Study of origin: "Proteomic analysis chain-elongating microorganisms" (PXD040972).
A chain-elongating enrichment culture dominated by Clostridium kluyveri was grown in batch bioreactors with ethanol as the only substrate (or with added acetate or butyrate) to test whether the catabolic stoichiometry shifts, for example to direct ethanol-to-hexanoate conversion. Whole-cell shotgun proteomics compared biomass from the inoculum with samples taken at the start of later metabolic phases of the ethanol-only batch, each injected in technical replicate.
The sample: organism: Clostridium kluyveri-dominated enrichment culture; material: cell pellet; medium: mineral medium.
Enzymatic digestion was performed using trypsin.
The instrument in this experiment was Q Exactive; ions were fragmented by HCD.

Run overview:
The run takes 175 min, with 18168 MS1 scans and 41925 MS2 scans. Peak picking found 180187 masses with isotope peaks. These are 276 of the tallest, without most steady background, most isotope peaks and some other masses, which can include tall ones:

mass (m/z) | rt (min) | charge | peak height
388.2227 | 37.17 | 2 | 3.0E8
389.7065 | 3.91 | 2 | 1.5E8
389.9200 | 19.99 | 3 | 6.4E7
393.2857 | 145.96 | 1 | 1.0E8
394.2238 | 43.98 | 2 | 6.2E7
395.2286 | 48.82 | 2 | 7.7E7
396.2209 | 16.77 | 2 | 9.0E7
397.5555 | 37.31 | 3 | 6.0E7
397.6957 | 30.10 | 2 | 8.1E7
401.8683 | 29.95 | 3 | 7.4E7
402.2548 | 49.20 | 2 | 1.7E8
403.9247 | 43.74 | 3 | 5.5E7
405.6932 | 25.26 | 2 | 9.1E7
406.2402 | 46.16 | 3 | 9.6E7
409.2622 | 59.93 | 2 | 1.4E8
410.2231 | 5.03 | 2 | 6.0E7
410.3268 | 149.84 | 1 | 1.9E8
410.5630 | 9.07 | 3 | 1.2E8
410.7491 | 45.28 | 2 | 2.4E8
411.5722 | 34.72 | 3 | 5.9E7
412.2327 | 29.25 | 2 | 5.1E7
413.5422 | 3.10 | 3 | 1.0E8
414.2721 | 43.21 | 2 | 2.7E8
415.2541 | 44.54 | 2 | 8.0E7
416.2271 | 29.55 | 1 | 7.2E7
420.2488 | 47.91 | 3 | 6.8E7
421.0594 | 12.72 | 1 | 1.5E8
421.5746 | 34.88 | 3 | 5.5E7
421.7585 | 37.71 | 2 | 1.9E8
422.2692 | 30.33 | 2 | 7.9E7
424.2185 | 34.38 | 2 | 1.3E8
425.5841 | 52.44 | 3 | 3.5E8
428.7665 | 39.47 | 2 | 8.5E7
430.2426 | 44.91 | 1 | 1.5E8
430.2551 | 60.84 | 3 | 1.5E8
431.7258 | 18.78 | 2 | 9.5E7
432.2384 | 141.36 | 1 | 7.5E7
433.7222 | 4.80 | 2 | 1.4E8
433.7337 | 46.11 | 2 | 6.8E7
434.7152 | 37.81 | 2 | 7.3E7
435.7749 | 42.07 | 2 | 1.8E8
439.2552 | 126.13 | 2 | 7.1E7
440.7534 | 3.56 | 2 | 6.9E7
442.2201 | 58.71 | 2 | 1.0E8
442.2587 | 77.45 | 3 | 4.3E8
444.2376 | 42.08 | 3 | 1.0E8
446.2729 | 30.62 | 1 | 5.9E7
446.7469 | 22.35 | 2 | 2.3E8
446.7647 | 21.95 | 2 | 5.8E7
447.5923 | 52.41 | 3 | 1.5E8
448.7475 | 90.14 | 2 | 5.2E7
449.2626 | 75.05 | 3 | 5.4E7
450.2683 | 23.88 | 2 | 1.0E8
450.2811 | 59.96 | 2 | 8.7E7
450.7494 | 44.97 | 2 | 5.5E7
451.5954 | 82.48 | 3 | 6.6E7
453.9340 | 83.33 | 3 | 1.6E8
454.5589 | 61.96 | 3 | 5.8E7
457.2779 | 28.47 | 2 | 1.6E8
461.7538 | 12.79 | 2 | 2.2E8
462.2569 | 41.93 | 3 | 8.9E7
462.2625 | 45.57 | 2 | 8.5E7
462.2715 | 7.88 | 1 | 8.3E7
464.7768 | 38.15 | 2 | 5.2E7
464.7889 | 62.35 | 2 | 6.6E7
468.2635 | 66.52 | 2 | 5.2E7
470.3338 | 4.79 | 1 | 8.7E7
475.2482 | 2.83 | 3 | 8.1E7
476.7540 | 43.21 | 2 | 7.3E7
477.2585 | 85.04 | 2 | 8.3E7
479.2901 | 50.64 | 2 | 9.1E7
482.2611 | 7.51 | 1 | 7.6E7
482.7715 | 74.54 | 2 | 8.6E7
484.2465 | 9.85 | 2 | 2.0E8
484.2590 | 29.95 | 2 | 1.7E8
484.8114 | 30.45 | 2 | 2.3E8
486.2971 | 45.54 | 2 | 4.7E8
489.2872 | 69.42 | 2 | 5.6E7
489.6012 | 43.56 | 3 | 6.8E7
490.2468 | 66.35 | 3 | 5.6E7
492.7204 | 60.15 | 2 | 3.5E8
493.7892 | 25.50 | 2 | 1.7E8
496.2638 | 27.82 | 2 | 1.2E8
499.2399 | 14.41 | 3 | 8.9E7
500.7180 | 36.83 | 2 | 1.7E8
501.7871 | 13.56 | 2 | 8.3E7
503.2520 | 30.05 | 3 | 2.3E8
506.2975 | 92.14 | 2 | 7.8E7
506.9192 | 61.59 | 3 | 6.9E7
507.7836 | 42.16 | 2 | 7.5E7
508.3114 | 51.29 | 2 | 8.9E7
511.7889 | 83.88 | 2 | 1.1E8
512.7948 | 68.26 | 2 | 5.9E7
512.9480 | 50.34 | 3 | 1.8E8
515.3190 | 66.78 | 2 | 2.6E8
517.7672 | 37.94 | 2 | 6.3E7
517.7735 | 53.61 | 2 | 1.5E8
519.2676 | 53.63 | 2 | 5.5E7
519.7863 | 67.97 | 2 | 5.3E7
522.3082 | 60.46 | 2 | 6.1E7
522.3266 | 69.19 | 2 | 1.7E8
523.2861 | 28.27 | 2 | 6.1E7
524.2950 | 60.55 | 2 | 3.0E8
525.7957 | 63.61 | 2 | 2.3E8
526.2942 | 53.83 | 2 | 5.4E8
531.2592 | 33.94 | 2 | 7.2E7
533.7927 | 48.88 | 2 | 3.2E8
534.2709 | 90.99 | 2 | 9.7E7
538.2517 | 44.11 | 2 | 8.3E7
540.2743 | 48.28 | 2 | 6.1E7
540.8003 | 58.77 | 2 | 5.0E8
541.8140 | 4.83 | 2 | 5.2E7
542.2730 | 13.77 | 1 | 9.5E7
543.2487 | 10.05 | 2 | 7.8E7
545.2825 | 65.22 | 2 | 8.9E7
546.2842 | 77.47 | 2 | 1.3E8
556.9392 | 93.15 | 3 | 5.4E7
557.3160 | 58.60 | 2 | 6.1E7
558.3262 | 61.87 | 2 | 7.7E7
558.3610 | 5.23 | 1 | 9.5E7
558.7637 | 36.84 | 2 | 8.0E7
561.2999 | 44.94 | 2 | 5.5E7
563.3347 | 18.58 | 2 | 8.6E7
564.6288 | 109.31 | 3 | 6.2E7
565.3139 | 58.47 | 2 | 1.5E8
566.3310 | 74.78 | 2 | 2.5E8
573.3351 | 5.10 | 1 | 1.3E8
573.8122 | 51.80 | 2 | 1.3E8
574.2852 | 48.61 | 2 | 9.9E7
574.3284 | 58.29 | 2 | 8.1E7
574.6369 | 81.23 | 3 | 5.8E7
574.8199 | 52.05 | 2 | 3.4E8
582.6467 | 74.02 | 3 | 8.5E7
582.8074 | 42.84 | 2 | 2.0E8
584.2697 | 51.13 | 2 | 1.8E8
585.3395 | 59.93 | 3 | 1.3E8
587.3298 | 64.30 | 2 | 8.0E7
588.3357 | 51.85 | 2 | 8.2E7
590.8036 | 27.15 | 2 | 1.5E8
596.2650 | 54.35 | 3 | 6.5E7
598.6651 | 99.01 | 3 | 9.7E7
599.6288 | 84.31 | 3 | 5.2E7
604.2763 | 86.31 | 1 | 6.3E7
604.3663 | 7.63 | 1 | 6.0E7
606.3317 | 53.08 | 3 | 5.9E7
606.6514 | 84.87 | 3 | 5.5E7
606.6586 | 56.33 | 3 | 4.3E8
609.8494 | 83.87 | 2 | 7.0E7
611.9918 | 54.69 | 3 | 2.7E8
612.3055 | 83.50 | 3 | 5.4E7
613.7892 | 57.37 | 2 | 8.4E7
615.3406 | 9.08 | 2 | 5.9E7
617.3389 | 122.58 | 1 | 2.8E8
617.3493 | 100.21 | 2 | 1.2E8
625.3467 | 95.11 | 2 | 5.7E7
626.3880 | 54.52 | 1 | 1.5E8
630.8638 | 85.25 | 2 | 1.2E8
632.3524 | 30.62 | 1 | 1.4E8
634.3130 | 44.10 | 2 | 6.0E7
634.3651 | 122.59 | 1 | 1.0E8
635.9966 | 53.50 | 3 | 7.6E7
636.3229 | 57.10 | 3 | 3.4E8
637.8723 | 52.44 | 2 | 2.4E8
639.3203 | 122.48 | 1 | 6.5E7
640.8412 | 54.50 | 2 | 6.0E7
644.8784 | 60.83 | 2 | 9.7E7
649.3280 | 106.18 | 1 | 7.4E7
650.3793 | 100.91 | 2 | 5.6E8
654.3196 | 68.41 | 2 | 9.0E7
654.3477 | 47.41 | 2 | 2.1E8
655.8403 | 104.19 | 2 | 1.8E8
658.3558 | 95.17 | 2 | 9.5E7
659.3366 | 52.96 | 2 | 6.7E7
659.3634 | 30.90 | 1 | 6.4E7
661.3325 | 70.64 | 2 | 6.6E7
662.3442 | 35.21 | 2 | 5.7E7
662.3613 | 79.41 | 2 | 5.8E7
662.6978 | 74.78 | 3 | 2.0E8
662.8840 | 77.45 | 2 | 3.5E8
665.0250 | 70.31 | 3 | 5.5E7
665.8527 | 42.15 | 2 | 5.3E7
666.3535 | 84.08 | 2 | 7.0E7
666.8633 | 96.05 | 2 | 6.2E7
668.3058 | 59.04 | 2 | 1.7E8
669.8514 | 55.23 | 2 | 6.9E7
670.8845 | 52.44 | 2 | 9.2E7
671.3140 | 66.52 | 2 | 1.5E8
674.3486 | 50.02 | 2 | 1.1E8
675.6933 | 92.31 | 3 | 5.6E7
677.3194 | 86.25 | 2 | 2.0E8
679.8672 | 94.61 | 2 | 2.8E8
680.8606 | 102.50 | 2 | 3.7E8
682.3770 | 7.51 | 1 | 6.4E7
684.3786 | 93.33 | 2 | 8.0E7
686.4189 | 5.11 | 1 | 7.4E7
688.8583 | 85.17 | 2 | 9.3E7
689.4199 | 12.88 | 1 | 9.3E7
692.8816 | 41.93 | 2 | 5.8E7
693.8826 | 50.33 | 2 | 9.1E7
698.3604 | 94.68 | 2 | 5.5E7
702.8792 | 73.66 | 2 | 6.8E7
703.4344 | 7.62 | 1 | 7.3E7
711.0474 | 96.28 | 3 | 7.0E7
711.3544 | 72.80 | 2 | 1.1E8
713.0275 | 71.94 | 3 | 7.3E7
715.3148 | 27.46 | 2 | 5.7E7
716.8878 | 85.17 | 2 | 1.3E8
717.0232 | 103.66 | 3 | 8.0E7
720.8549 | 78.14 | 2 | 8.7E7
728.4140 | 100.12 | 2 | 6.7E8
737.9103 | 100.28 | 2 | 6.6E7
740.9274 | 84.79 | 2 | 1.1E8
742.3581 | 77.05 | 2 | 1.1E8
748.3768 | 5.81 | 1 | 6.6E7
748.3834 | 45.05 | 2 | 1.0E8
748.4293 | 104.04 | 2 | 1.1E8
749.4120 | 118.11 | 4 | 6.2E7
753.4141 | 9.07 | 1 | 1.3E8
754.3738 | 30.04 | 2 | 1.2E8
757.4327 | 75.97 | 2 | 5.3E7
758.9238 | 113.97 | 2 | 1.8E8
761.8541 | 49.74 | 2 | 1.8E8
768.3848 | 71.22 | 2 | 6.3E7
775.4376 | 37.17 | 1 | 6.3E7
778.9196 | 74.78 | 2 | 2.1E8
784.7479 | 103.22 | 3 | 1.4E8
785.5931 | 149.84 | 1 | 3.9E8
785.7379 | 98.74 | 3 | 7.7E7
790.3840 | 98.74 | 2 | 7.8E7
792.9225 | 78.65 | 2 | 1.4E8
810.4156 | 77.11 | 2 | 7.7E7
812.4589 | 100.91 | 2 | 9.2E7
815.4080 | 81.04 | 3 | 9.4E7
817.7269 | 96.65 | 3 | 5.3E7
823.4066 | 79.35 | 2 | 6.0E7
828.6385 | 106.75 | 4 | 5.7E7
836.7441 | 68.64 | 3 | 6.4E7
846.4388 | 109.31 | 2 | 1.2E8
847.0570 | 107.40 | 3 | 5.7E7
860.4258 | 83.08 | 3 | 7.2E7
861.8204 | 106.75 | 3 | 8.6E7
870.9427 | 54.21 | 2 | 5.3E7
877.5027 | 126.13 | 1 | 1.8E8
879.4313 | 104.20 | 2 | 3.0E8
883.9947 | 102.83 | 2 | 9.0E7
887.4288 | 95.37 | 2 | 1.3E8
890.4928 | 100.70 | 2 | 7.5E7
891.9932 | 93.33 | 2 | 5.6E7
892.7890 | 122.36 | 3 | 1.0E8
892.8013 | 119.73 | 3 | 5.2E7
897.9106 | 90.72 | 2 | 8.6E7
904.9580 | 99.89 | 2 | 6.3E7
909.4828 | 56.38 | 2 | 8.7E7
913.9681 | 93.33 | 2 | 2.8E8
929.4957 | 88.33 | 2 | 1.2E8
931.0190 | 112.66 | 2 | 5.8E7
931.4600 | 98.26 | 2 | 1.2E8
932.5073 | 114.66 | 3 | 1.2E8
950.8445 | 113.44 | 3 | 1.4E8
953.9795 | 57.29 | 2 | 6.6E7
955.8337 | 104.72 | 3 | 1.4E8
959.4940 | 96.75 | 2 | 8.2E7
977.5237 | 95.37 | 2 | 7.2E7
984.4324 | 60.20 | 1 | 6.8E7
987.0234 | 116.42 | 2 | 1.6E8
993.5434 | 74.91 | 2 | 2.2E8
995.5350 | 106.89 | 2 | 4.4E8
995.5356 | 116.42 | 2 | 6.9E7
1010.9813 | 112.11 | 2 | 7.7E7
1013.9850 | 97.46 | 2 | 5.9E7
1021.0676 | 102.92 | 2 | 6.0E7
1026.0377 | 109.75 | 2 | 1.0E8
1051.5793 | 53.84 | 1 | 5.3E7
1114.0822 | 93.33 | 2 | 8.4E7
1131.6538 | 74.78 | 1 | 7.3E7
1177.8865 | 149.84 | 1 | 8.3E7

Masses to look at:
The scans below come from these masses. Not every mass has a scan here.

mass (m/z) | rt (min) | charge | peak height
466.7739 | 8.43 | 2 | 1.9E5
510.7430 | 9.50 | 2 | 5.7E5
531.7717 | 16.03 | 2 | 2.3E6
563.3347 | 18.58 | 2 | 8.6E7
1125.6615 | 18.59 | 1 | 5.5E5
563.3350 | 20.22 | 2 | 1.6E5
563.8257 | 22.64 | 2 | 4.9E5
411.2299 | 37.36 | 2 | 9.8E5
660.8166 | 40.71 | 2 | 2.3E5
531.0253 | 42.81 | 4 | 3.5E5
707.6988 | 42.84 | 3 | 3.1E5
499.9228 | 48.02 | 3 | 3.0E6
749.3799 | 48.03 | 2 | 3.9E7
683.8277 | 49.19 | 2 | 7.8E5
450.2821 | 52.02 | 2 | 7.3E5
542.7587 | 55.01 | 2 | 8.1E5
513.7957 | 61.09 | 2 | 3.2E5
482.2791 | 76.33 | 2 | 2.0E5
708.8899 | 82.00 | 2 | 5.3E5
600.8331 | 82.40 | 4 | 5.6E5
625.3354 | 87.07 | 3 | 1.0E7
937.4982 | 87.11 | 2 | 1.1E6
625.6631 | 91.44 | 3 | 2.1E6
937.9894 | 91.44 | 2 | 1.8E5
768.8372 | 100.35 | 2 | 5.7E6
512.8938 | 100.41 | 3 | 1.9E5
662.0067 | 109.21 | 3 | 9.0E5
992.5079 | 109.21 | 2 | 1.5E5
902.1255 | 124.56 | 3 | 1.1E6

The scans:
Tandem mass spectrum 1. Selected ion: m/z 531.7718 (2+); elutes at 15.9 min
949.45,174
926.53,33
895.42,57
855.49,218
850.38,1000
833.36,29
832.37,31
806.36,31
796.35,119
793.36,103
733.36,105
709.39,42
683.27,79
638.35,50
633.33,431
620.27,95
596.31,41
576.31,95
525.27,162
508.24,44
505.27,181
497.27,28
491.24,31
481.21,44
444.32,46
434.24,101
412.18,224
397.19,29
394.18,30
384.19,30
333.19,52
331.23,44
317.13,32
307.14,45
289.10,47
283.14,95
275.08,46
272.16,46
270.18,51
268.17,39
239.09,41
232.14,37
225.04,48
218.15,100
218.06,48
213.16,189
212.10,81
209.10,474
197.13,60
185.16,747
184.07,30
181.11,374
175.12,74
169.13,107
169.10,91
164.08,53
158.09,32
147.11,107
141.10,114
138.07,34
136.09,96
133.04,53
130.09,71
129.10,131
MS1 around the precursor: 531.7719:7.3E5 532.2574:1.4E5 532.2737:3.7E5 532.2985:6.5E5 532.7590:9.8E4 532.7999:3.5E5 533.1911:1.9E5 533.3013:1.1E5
Top candidate: IVGC[+57.0215]GAATTGR, almost certain
Peaks accounted for: imm C(cam) = 133.04, y1-NH3 = 158.09, y1 = 175.12, a2 = 185.16, b2 = 213.16, GC[+57.0215] internal = 218.06, y2 = 232.14, b3 = 270.18, GC[+57.0215]G internal = 275.08, C[+57.0215]GA internal = 289.10, VGC[+57.0215] internal = 317.13, y3 = 333.19, y8²⁺ = 397.19, y4 = 434.24, y5 = 505.27, y6 = 576.31, y7 = 633.33, y8 = 793.36, y9-H2O = 832.37, y9-NH3 = 833.36, y9 = 850.38, y10 = 949.45

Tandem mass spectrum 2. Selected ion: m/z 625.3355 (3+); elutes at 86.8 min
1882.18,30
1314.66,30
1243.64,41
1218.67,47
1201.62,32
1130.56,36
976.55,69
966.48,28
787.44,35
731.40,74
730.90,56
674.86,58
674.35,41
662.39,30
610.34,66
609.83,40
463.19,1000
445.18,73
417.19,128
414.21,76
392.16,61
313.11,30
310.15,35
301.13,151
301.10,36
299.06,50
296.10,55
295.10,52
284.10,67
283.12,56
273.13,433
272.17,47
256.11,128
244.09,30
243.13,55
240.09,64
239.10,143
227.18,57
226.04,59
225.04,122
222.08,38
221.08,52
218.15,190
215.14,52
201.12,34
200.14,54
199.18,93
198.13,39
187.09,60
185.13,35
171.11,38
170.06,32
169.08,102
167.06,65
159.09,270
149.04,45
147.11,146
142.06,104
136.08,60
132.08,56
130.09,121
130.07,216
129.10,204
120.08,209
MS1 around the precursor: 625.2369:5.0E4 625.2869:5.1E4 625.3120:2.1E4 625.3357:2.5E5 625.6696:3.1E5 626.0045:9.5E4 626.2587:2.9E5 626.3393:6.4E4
Top candidate: NWILENQTGRPSFIAK, almost certain
Peaks accounted for: imm F = 120.08, y1-H2O = 129.10, y1-NH3 = 130.09, y1 = 147.11, imm W = 159.09, y2-H2O = 200.14, y2-NH3 = 201.12, y2 = 218.15, a2 = 273.13, b2-H2O = 283.12, b2-NH3 = 284.10, b2 = 301.13, b3 = 414.21, y11²⁺ = 609.83, y6 = 662.39, y12²⁺ = 674.35, y12²⁺ M+1 = 674.86, y13²⁺ = 730.90, y13²⁺ M+1 = 731.40, y14²⁺ = 787.44, y9 = 976.55, y11-NH3 = 1201.62, y11 = 1218.67

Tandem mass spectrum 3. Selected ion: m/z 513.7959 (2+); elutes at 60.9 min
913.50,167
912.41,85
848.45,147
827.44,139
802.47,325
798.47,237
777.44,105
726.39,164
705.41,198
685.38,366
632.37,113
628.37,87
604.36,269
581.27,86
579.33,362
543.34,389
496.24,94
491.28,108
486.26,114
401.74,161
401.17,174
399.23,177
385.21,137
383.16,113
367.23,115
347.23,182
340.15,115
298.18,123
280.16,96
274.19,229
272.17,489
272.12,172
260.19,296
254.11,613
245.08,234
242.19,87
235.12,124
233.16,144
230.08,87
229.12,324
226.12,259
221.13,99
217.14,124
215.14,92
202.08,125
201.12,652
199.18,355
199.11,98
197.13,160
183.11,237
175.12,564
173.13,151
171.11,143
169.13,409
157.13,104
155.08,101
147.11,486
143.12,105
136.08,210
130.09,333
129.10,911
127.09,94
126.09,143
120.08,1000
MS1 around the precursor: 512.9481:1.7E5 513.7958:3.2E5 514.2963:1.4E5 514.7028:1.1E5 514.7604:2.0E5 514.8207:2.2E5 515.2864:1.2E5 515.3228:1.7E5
Top candidate: IDIGDGPVLK, highly likely
Peaks accounted for: y1-H2O = 129.10, y1-NH3 = 130.09, y1 = 147.11, a2 = 201.12, b2 = 229.12, GDG internal = 230.08, y2-H2O = 242.19, y2 = 260.19, GPVL internal = 367.23, DIGD internal = 401.17, b5-H2O = 496.24, y6 = 628.37, y7 = 685.38, y8 = 798.47, y9 = 913.50

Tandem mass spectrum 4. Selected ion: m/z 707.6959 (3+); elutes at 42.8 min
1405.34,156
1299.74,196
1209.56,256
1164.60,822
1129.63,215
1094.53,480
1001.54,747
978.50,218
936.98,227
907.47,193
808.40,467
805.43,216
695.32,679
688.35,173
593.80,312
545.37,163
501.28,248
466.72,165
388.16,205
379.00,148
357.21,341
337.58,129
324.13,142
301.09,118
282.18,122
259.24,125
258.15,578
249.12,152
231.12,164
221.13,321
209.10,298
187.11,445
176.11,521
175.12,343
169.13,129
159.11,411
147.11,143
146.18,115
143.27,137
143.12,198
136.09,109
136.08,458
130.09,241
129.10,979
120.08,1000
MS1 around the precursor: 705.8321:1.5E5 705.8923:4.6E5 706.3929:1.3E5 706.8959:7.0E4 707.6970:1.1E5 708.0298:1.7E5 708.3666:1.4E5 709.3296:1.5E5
Top candidate: FTENC[+57.0215]GIGIKPVSQEGTKR, highly likely
Peaks accounted for: imm F = 120.08, y1 = 175.12, a2 = 221.13, b2-H2O = 231.12, b2 = 249.12, C[+57.0215]GIG internal = 388.16, y9²⁺ = 501.28, y7 = 805.43, y17²⁺ = 936.98, y18-H2O²⁺ = 978.50, y9 = 1001.54, y10 = 1129.63, y12 = 1299.74

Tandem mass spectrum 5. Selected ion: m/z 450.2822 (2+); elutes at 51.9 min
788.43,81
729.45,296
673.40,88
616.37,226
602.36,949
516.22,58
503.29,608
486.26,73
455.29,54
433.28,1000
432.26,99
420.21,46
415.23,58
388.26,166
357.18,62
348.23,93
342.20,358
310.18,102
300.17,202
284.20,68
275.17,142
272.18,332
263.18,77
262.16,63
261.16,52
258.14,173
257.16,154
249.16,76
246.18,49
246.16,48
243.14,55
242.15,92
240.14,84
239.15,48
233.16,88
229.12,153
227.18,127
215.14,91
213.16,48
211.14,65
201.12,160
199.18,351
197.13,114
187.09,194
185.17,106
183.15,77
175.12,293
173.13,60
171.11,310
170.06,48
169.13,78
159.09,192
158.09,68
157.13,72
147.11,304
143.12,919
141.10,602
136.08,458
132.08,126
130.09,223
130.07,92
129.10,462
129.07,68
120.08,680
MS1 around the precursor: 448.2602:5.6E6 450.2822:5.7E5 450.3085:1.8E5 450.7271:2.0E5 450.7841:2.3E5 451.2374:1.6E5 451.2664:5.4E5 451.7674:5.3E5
Top candidate: AVLIDLQK, highly likely
Peaks accounted for: y1-H2O = 129.10, y1-NH3 = 130.09, a2 = 143.12, y1 = 147.11, b2 = 171.11, y2-H2O = 257.16, y2-NH3 = 258.14, y2 = 275.17, b3 = 284.20, y5-NH3²⁺ = 300.17, LID internal = 342.20, DLQ internal = 357.18, y3 = 388.26, LIDL internal = 455.29, y5 = 616.37, y6 = 729.45

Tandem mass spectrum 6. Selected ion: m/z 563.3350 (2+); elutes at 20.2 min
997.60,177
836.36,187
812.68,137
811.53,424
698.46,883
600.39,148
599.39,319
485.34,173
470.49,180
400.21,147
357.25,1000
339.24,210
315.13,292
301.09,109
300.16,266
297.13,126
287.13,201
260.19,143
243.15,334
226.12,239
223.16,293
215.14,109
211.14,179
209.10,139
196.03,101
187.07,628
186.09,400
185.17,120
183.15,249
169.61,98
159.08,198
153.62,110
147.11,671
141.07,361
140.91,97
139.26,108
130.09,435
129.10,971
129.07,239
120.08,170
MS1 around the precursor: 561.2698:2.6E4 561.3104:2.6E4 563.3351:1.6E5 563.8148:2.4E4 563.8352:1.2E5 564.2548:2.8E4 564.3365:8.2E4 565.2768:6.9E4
Top candidate: GAGEIVNKPIK, almost certain
Peaks accounted for: b2 = 129.07, y1-H2O = 129.10, y1-NH3 = 130.09, y1 = 147.11, GE-CO internal = 159.08, PI-CO internal = 183.15, b3 = 186.09, GE internal = 187.07, PI internal = 211.14, NK internal = 243.15, y2 = 260.19, a4 = 287.13, GEI internal = 300.16, b4 = 315.13, y3-H2O = 339.24, y3 = 357.25, y4 = 485.34, y5 = 599.39, y6 = 698.46, y7 = 811.53, y9 = 997.60

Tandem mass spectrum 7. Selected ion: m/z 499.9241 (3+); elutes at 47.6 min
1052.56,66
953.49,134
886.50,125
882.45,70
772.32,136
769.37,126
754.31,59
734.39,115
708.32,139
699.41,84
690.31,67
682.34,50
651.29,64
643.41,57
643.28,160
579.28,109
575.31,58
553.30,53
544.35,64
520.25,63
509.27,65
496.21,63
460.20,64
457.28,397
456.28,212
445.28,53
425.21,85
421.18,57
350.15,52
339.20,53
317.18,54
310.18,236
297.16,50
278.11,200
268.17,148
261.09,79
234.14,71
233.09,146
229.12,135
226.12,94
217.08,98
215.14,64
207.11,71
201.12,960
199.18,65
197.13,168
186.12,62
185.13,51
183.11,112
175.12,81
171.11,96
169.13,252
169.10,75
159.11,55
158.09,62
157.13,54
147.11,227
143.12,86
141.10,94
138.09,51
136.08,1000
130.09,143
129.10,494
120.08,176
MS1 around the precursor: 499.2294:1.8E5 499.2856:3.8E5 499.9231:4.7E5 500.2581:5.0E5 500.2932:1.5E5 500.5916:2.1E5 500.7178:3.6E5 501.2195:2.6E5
Top candidate: YNAPVAISEKDYK, almost certain
Peaks accounted for: y1-H2O = 129.10, y1-NH3 = 130.09, imm Y = 136.08, y1 = 147.11, b2-NH3 = 261.09, APV internal = 268.17, b2 = 278.11, y2 = 310.18, APVA internal = 339.20, y3 = 425.21, SEKD internal = 460.20, y4 = 553.30, y10²⁺ = 575.31, y5 = 682.34, y6 = 769.37, y7 = 882.45, y8 = 953.49, y9 = 1052.56

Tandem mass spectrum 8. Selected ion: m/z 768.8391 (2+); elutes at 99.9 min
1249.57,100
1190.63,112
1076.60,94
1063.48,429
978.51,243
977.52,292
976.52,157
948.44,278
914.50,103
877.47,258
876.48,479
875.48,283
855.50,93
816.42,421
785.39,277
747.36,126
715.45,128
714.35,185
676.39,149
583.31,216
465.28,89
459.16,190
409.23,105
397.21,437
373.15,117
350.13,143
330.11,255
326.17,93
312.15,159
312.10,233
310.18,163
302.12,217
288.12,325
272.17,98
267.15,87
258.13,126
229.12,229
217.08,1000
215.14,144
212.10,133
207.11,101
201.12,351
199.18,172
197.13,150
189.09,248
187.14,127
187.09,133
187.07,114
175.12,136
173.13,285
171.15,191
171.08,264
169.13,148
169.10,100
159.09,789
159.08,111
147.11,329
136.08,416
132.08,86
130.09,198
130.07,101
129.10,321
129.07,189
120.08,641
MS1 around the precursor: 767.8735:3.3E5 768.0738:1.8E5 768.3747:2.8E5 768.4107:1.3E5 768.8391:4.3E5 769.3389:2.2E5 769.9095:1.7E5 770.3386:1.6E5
Top candidate: TDAWDYAMSVSYK, almost certain
Peaks accounted for: y1-H2O = 129.10, y1-NH3 = 130.09, imm Y = 136.08, y1 = 147.11, imm W = 159.09, a2 = 189.09, b2 = 217.08, b3 = 288.12, y2 = 310.18, DYA internal = 350.13, DAW internal = 373.15, y3 = 397.21, y5 = 583.31, y6 = 714.35, y7 = 785.39, y9 = 1063.48

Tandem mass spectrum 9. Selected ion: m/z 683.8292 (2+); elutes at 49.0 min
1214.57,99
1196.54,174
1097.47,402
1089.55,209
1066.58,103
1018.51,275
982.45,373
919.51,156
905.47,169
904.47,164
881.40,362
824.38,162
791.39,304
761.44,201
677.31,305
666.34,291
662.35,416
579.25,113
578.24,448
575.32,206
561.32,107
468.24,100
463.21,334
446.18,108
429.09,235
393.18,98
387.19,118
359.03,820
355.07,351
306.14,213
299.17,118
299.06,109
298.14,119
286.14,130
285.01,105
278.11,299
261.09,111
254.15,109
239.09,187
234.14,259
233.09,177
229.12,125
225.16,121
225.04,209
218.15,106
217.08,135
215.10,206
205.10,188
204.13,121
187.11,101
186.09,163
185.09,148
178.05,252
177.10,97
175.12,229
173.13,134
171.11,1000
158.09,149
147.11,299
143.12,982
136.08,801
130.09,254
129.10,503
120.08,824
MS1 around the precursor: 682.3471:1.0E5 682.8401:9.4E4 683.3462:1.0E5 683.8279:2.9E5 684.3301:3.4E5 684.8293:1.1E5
Top candidate: VAVDTGFVDNDSK, almost certain
Peaks accounted for: imm F = 120.08, y1-H2O = 129.10, y1-NH3 = 130.09, a2 = 143.12, y1 = 147.11, b2 = 171.11, y2 = 234.14, AVD internal = 286.14, TGF internal = 306.14, AVDT internal = 387.19, y4-NH3 = 446.18, y4 = 463.21, b5-H2O = 468.24, y5 = 578.24, y6 = 677.31, y7 = 824.38, y8 = 881.40, y9 = 982.45, y10 = 1097.47, y11 = 1196.54

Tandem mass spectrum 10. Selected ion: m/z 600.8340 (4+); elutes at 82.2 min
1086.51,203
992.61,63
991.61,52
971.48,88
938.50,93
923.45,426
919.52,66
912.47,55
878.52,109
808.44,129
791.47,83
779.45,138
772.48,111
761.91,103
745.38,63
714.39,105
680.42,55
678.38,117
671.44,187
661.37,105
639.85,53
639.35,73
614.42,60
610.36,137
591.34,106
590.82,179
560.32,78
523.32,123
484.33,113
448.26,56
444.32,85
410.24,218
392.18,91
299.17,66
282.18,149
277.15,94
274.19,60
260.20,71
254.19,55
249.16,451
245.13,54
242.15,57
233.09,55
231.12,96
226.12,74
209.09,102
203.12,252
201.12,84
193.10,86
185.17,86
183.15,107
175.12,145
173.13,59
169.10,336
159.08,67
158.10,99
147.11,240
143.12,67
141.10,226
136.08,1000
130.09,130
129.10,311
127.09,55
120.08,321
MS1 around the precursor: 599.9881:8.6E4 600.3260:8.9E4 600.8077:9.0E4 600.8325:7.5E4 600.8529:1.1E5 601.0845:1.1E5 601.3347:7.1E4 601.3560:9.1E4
Top candidate: NKEVIRPVEN[+0.9840]PYSTTGGIAILK, about even; else N[+0.9840]KEVIRPVENPYSTTGGIAILK, less likely
Same sequence; the site is what is uncertain.
Peaks accounted for under the best match: y1-H2O = 129.10, y1-NH3 = 130.09, imm Y = 136.08, y1 = 147.11, b2-NH3 = 226.12, GIA internal = 242.15, y2 = 260.20, GGIA internal = 299.17, y4 = 444.32, b10²⁺ = 590.82, y6 = 614.42, b11²⁺ = 639.35, y7 = 671.44, y8 = 772.48

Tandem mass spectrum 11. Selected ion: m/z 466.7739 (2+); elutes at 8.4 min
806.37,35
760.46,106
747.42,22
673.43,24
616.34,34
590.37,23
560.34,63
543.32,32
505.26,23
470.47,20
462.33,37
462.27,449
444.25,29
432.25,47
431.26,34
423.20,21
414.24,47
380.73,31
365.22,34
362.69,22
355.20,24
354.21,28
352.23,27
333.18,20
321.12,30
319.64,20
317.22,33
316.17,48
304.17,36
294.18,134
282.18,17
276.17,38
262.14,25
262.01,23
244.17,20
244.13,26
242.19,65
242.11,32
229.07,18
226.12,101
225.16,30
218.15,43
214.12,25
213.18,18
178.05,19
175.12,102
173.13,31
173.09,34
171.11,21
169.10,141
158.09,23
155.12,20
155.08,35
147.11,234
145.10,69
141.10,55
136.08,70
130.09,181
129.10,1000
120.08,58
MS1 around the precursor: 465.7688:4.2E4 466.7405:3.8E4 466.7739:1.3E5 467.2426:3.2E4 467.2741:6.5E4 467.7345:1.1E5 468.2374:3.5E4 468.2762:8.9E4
Top candidate: ATSIKDVAK, almost certain
Peaks accounted for: y1-H2O = 129.10, y1-NH3 = 130.09, a2 = 145.10, y1 = 147.11, b2-H2O = 155.08, b2 = 173.09, y2 = 218.15, b3-H2O = 242.11, y3 = 317.22, b4-H2O = 355.20, y7²⁺ = 380.73, y4-H2O = 414.24, y8²⁺ = 431.26, y4 = 432.25, y5-NH3 = 543.32, y5 = 560.34, b6 = 616.34, y6 = 673.43, y7 = 760.46

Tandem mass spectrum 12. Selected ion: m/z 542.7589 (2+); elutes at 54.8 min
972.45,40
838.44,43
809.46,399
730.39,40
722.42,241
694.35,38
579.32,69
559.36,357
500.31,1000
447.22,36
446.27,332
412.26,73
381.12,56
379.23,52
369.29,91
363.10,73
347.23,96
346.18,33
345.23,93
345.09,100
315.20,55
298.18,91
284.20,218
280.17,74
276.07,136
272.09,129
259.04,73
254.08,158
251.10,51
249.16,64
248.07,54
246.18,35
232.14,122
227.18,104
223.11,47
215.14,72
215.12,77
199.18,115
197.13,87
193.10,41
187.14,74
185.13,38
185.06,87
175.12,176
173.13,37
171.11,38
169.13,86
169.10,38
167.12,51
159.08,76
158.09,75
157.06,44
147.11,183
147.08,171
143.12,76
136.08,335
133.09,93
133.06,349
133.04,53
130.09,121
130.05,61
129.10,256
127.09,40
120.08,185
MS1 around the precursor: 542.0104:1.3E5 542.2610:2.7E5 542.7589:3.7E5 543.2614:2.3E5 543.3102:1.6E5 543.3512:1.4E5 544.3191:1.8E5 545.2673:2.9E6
Top candidate: DC[+57.0215]SYITIGR, almost certain
Peaks accounted for: imm C(cam) = 133.04, imm Y = 136.08, y1-NH3 = 158.09, y1 = 175.12, y2-NH3 = 215.12, y2 = 232.14, a2 = 248.07, b2 = 276.07, b3-H2O = 345.09, y3 = 345.23, b3 = 363.10, y4 = 446.27, y5 = 559.36, y6 = 722.42, y7 = 809.46

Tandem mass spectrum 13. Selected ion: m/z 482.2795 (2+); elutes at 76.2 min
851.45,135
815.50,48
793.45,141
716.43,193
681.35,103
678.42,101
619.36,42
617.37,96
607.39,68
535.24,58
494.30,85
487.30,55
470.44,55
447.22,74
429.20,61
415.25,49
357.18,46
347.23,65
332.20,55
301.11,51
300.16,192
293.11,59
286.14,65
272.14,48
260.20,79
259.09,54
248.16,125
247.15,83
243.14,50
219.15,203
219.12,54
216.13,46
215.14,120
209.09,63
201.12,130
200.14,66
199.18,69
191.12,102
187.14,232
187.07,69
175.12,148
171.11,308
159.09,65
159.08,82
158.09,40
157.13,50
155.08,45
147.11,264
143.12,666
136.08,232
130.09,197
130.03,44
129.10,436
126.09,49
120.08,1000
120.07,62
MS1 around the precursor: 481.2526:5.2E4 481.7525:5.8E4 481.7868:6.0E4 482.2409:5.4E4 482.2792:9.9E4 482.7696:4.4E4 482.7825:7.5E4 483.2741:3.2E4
Top candidate: GLDAIFVTK, almost certain
Peaks accounted for: imm F = 120.08, y1-H2O = 129.10, y1-NH3 = 130.09, a2 = 143.12, y1 = 147.11, DA-CO internal = 159.08, b2 = 171.11, DA internal = 187.07, VT internal = 201.12, FV-CO internal = 219.15, FV internal = 247.15, y2 = 248.16, b3 = 286.14, LDA internal = 300.16, AIF internal = 332.20, y3 = 347.23, b4 = 357.18, DAIF internal = 447.22, y4 = 494.30, y5 = 607.39, y6 = 678.42, y7 = 793.45

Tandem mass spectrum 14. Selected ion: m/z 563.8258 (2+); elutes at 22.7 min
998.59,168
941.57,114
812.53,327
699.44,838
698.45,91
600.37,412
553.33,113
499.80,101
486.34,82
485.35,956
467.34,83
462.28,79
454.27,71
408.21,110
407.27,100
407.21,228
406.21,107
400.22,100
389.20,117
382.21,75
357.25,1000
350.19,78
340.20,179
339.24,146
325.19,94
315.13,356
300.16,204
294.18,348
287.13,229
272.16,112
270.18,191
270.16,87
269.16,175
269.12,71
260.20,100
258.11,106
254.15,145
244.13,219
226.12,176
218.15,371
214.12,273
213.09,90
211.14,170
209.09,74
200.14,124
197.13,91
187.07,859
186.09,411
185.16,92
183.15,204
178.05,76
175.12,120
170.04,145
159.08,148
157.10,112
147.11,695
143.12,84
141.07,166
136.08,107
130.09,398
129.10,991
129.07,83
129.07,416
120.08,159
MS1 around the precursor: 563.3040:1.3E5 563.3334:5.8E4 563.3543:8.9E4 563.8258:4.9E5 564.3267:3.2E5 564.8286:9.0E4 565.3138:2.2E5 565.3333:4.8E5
Relative to scan 6, the neutral mass is about 0.98 Da heavier. The peaks in common include scan 6's b2, b3, b4, y1, y2 and y3. Moved by the same mass: that scan's y5 to 600.37, y6 to 699.44, y7 to 812.53, y9 to 998.59.
Top candidate: GAGEIVN[+0.9840]KPIK, almost certain
Peaks accounted for: b2 = 129.07, y1-H2O = 129.10, y1-NH3 = 130.09, y1 = 147.11, GE-CO internal = 159.08, PI-CO internal = 183.15, b3 = 186.09, GE internal = 187.07, PI internal = 211.14, N[+0.9840]K internal = 244.13, AGE internal = 258.11, y2 = 260.20, a4 = 287.13, GEI internal = 300.16, b4 = 315.13, y3-H2O = 339.24, y3 = 357.25, N[+0.9840]KPI internal = 454.27, y8-H2O²⁺ = 462.28, y9²⁺ = 499.80, y5 = 600.37, y6 = 699.44, y7 = 812.53, y8 = 941.57, y9 = 998.59

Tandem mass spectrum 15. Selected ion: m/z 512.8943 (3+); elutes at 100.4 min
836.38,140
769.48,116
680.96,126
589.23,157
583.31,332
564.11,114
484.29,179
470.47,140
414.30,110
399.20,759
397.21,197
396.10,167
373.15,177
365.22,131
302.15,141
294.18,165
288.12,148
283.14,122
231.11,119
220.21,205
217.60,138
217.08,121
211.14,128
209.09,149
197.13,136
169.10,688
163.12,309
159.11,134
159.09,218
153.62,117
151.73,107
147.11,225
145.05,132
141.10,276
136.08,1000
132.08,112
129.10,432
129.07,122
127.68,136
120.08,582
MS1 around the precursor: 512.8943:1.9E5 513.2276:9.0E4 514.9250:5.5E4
The same neutral mass as scan 8, at another charge. Recurring here: that scan's b2, b3, y1, y3 and y5.
Top candidate: TDAWDYAMSVSYK, almost certain
Peaks accounted for: y1-H2O = 129.10, imm Y = 136.08, y1 = 147.11, imm W = 159.09, b2 = 217.08, b3 = 288.12, DAW internal = 373.15, y3 = 397.21, y5 = 583.31, b5 = 589.23

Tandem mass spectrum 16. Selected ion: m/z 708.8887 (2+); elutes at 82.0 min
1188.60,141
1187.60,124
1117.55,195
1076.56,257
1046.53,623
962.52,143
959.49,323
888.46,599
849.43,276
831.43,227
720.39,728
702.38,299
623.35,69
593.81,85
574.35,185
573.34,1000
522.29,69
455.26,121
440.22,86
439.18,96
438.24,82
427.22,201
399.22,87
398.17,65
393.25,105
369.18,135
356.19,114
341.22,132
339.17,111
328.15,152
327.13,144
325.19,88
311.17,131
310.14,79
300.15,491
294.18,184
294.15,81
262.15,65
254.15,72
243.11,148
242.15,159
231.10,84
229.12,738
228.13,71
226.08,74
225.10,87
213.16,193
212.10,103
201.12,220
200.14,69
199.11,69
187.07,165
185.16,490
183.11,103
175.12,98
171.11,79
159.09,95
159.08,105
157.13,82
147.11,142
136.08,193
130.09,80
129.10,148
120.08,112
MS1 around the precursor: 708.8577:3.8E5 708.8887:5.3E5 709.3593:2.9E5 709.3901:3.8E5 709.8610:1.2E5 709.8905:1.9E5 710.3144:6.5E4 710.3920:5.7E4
Top candidate: VLQNIEPTEVFK, almost certain
Peaks accounted for: imm F = 120.08, y1-H2O = 129.10, y1-NH3 = 130.09, y1 = 147.11, a2 = 185.16, b2 = 213.16, y2 = 294.18, EPT-H2O internal = 310.14, EPT internal = 328.15, b3 = 341.22, LQN internal = 356.19, y3 = 393.25, PTEV internal = 427.22, b4-NH3 = 438.24, b4 = 455.26, y4 = 522.29, y10-H2O²⁺ = 593.81, y6-H2O = 702.38, y6 = 720.39, y7-H2O = 831.43, y7 = 849.43, y8 = 962.52, y9 = 1076.56, y10-NH3 = 1187.60, y10-NH3 M+1 = 1188.60

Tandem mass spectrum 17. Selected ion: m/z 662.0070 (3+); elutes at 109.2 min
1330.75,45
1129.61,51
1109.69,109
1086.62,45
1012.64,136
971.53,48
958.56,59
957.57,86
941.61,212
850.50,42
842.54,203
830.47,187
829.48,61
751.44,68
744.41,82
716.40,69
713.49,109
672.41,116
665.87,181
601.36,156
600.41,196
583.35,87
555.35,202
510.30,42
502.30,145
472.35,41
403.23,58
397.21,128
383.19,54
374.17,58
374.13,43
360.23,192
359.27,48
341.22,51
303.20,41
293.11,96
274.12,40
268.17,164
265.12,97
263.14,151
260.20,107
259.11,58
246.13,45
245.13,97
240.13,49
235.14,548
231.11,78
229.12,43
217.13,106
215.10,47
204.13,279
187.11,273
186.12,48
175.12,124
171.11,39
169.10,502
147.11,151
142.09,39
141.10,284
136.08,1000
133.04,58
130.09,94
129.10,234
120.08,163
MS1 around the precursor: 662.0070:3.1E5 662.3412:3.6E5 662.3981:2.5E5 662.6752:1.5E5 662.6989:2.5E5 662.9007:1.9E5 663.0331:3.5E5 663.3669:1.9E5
Top candidate: VYEFDPFEKLDQIGVGK, almost certain
Peaks accounted for: imm F = 120.08, y1-H2O = 129.10, y1-NH3 = 130.09, imm Y = 136.08, y1 = 147.11, IG internal = 171.11, y2-NH3 = 187.11, y2 = 204.13, LD internal = 229.12, a2 = 235.14, b2-H2O = 245.13, b2 = 263.14, YE-CO internal = 265.12, YE internal = 293.11, y3 = 303.20, y4 = 360.23, b3-H2O = 374.17, y6 = 601.36, y12²⁺ = 665.87, y7 = 716.40, y8 = 829.48, y9 = 957.57, y10 = 1086.62, y12 = 1330.75
Further peaks fit a co-eluting peptide: KGLATLC[+57.0215]IGGGQGTAVVVER [z=3] - y1 = 175.12, b2 = 186.12, y3 = 403.23, y4 = 502.30, y6 = 672.41, b7 = 744.41, y8 = 830.47

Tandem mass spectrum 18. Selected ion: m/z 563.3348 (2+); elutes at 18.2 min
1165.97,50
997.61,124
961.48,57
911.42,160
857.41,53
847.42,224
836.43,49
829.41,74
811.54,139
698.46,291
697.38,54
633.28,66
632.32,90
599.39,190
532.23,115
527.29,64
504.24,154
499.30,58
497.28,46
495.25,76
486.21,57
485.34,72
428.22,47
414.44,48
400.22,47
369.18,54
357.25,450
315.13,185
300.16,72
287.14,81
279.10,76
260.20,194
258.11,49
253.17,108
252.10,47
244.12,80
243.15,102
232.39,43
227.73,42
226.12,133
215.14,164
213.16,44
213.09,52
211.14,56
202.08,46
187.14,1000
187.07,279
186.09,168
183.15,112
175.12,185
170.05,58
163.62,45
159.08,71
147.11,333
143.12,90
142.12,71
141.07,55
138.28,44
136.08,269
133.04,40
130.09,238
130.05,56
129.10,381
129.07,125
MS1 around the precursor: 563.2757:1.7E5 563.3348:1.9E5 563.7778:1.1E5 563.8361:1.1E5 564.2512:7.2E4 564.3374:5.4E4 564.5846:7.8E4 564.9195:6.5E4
The same precursor as scan 6, but 2 min earlier. Recurring here: that scan's y1, y2, y3, y4, y5, y6, y7 and y9.
Top candidate: GAGEIVNKPIK, almost certain
Peaks accounted for: b2 = 129.07, y1-H2O = 129.10, y1-NH3 = 130.09, y1 = 147.11, b3 = 186.09, AGE internal = 258.11, y2 = 260.20, a4 = 287.14, GEI internal = 300.16, b4 = 315.13, y3 = 357.25, a5 = 400.22, b5 = 428.22, y4 = 485.34, y9²⁺ = 499.30, b6 = 527.29, y5 = 599.39, y6 = 698.46, y7 = 811.54, y9 = 997.61

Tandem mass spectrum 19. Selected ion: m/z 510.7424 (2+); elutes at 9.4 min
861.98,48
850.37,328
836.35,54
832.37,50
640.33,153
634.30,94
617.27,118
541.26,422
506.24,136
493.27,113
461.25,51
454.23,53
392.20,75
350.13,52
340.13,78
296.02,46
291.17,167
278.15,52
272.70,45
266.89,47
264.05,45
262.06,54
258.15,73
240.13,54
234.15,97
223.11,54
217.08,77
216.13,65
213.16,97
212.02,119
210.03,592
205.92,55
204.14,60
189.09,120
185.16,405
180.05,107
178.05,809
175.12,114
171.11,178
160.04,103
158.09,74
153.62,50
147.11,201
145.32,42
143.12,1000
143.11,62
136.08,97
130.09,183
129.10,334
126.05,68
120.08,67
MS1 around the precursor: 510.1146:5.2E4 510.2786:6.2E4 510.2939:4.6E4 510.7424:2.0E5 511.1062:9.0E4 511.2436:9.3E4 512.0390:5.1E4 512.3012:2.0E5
Top candidate: GISEQNNMK, almost certain
Peaks accounted for: y1-H2O = 129.10, y1-NH3 = 130.09, a2 = 143.12, y1 = 147.11, b2 = 171.11, b3-H2O = 240.13, b3 = 258.15, y2 = 278.15, y3 = 392.20, y4 = 506.24, y5-NH3 = 617.27, y5 = 634.30, y7-H2O = 832.37, y7 = 850.37

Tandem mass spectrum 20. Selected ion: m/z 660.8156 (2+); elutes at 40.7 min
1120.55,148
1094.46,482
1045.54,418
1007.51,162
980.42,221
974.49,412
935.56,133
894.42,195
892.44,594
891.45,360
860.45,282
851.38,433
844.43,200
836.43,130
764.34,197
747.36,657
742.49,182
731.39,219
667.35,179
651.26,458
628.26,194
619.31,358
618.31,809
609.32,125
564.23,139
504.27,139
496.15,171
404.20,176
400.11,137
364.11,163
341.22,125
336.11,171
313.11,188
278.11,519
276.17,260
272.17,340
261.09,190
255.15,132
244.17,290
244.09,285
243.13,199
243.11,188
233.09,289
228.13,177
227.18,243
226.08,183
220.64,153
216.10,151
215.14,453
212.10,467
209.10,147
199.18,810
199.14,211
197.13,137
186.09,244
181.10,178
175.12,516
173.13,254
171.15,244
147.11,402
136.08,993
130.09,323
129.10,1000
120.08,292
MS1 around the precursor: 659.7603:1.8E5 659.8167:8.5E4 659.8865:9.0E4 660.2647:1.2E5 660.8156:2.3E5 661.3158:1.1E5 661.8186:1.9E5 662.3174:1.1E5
Top candidate: LINESISC[+57.0215]C[+57.0215]PK, almost certain
Peaks accounted for: y1-H2O = 129.10, y1-NH3 = 130.09, y1 = 147.11, a2 = 199.18, b2 = 227.18, y2 = 244.17, b3 = 341.22, y3 = 404.20, y4 = 564.23, y5 = 651.26, y6 = 764.34, y7 = 851.38, y8 = 980.42, y9 = 1094.46

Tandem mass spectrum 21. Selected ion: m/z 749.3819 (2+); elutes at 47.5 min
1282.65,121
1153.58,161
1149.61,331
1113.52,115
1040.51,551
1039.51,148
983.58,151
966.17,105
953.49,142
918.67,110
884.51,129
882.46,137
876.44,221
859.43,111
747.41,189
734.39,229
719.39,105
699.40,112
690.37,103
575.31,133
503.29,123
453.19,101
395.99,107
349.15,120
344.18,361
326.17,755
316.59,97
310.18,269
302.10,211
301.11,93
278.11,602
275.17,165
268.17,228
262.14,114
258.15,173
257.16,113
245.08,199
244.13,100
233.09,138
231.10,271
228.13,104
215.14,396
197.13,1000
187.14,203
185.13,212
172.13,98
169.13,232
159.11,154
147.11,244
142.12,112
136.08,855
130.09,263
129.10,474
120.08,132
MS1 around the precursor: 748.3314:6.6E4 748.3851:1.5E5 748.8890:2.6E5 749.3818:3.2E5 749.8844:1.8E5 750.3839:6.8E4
Same neutral mass as scan 7, in a different charge state and at about the same time. Recurring here: that scan's b2, y1, y2, y7, y8 and y10²⁺.
Top candidate: YNAPVAISEKDYK, almost certain
Peaks accounted for: y1-H2O = 129.10, y1-NH3 = 130.09, imm Y = 136.08, y1 = 147.11, APV internal = 268.17, b2 = 278.11, y2 = 310.18, b3 = 349.15, y10²⁺ = 575.31, y7 = 882.46, y8 = 953.49, y10 = 1149.61

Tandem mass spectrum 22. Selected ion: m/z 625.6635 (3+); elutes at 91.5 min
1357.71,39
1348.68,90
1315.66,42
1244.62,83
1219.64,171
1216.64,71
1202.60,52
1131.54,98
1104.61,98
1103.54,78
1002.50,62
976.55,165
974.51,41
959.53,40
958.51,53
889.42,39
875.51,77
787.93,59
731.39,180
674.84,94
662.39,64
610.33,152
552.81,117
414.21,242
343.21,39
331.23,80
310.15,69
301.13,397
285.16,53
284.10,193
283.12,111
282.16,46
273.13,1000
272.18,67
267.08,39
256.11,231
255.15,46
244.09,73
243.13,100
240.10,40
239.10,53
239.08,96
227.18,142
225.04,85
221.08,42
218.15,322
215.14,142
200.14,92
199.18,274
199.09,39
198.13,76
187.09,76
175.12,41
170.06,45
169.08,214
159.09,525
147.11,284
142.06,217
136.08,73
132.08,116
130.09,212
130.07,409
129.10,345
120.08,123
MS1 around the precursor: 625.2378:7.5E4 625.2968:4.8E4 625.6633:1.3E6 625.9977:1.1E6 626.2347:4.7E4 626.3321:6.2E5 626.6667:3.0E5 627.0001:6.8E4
Compared with scan 2, this peptide measures about 0.98 Da heavier. The peaks in common include scan 2's b2, b3, y1, y2, y6 and y9. Shifted by that mass, divided by the ion's charge: scan 2's y11 to 1219.64, y11²⁺ to 610.33, y12²⁺ to 674.84, y13²⁺ to 731.39, y14²⁺ to 787.93.
Top candidate: NWILEN[+0.9840]QTGRPSFIAK, almost certain
Peaks accounted for: imm F = 120.08, y1-H2O = 129.10, y1-NH3 = 130.09, y1 = 147.11, imm W = 159.09, IL-CO internal = 199.18, y2-H2O = 200.14, LE-CO internal = 215.14, y2 = 218.15, IL internal = 227.18, LE internal = 243.13, N[+0.9840]Q internal = 244.09, a2 = 273.13, b2-H2O = 283.12, b2-NH3 = 284.10, b2 = 301.13, y3 = 331.23, b3 = 414.21, y10²⁺ = 552.81, y11²⁺ = 610.33, y6 = 662.39, y12²⁺ = 674.84, y13²⁺ = 731.39, y14²⁺ = 787.93, y8 = 875.51, y9-NH3 = 959.53, y9 = 976.55, y10 = 1104.61, y11 = 1219.64, y12 = 1348.68

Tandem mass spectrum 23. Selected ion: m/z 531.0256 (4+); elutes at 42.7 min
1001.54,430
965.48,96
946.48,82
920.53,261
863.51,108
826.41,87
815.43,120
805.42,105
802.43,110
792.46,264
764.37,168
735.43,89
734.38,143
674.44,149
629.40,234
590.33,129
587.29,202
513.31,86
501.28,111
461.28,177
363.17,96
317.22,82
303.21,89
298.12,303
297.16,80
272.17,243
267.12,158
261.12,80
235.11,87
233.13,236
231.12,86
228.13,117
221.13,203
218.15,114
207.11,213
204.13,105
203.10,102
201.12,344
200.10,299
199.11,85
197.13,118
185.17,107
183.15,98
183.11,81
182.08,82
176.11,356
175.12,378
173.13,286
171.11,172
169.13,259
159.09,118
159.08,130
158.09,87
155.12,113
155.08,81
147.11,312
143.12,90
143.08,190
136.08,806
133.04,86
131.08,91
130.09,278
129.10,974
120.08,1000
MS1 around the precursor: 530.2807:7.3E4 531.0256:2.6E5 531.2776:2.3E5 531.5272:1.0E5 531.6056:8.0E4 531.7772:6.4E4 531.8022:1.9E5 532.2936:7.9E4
The same neutral mass as scan 4, in a different charge state and at about the same time. Recurring here: scan 4's y1, y7, y9 and y9²⁺.
Top candidate: FTENC[+57.0215]GIGIKPVSQEGTKR, highly likely
Peaks accounted for: imm F = 120.08, imm C(cam) = 133.04, y1-NH3 = 158.09, y1 = 175.12, a2 = 221.13, GIG internal = 228.13, b2-H2O = 231.12, y2 = 303.21, y4 = 461.28, y9²⁺ = 501.28, y5 = 590.33, y14²⁺ = 735.43, y7 = 805.42, b18-NH3²⁺ = 965.48, y9 = 1001.54

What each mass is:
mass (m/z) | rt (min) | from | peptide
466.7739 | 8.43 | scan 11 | ATSIKDVAK
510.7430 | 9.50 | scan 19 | GISEQNNMK
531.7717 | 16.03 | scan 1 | IVGC[+57.0215]GAATTGR
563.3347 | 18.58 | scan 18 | GAGEIVNKPIK
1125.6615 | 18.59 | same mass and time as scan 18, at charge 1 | GAGEIVNKPIK
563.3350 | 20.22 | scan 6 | GAGEIVNKPIK
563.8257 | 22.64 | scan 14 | GAGEIVN[+0.9840]KPIK
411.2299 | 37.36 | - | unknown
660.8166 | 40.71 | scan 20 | LINESISC[+57.0215]C[+57.0215]PK
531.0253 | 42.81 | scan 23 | FTENC[+57.0215]GIGIKPVSQEGTKR
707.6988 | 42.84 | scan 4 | FTENC[+57.0215]GIGIKPVSQEGTKR
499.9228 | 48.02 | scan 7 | YNAPVAISEKDYK
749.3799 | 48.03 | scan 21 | YNAPVAISEKDYK
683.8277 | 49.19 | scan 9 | VAVDTGFVDNDSK
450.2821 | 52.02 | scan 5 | AVLIDLQK
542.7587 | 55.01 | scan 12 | DC[+57.0215]SYITIGR
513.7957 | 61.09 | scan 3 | IDIGDGPVLK
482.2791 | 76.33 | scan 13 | GLDAIFVTK
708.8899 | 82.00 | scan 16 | VLQNIEPTEVFK
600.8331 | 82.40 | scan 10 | NKEVIRPVEN[+0.9840]PYSTTGGIAILK (site uncertain)
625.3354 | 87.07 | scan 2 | NWILENQTGRPSFIAK
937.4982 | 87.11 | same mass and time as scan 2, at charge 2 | NWILENQTGRPSFIAK
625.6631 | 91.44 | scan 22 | NWILEN[+0.9840]QTGRPSFIAK
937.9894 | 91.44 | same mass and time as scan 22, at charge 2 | NWILEN[+0.9840]QTGRPSFIAK
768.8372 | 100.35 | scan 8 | TDAWDYAMSVSYK
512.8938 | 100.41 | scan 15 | TDAWDYAMSVSYK
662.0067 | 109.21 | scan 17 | VYEFDPFEKLDQIGVGK
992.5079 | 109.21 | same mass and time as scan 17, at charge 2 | VYEFDPFEKLDQIGVGK
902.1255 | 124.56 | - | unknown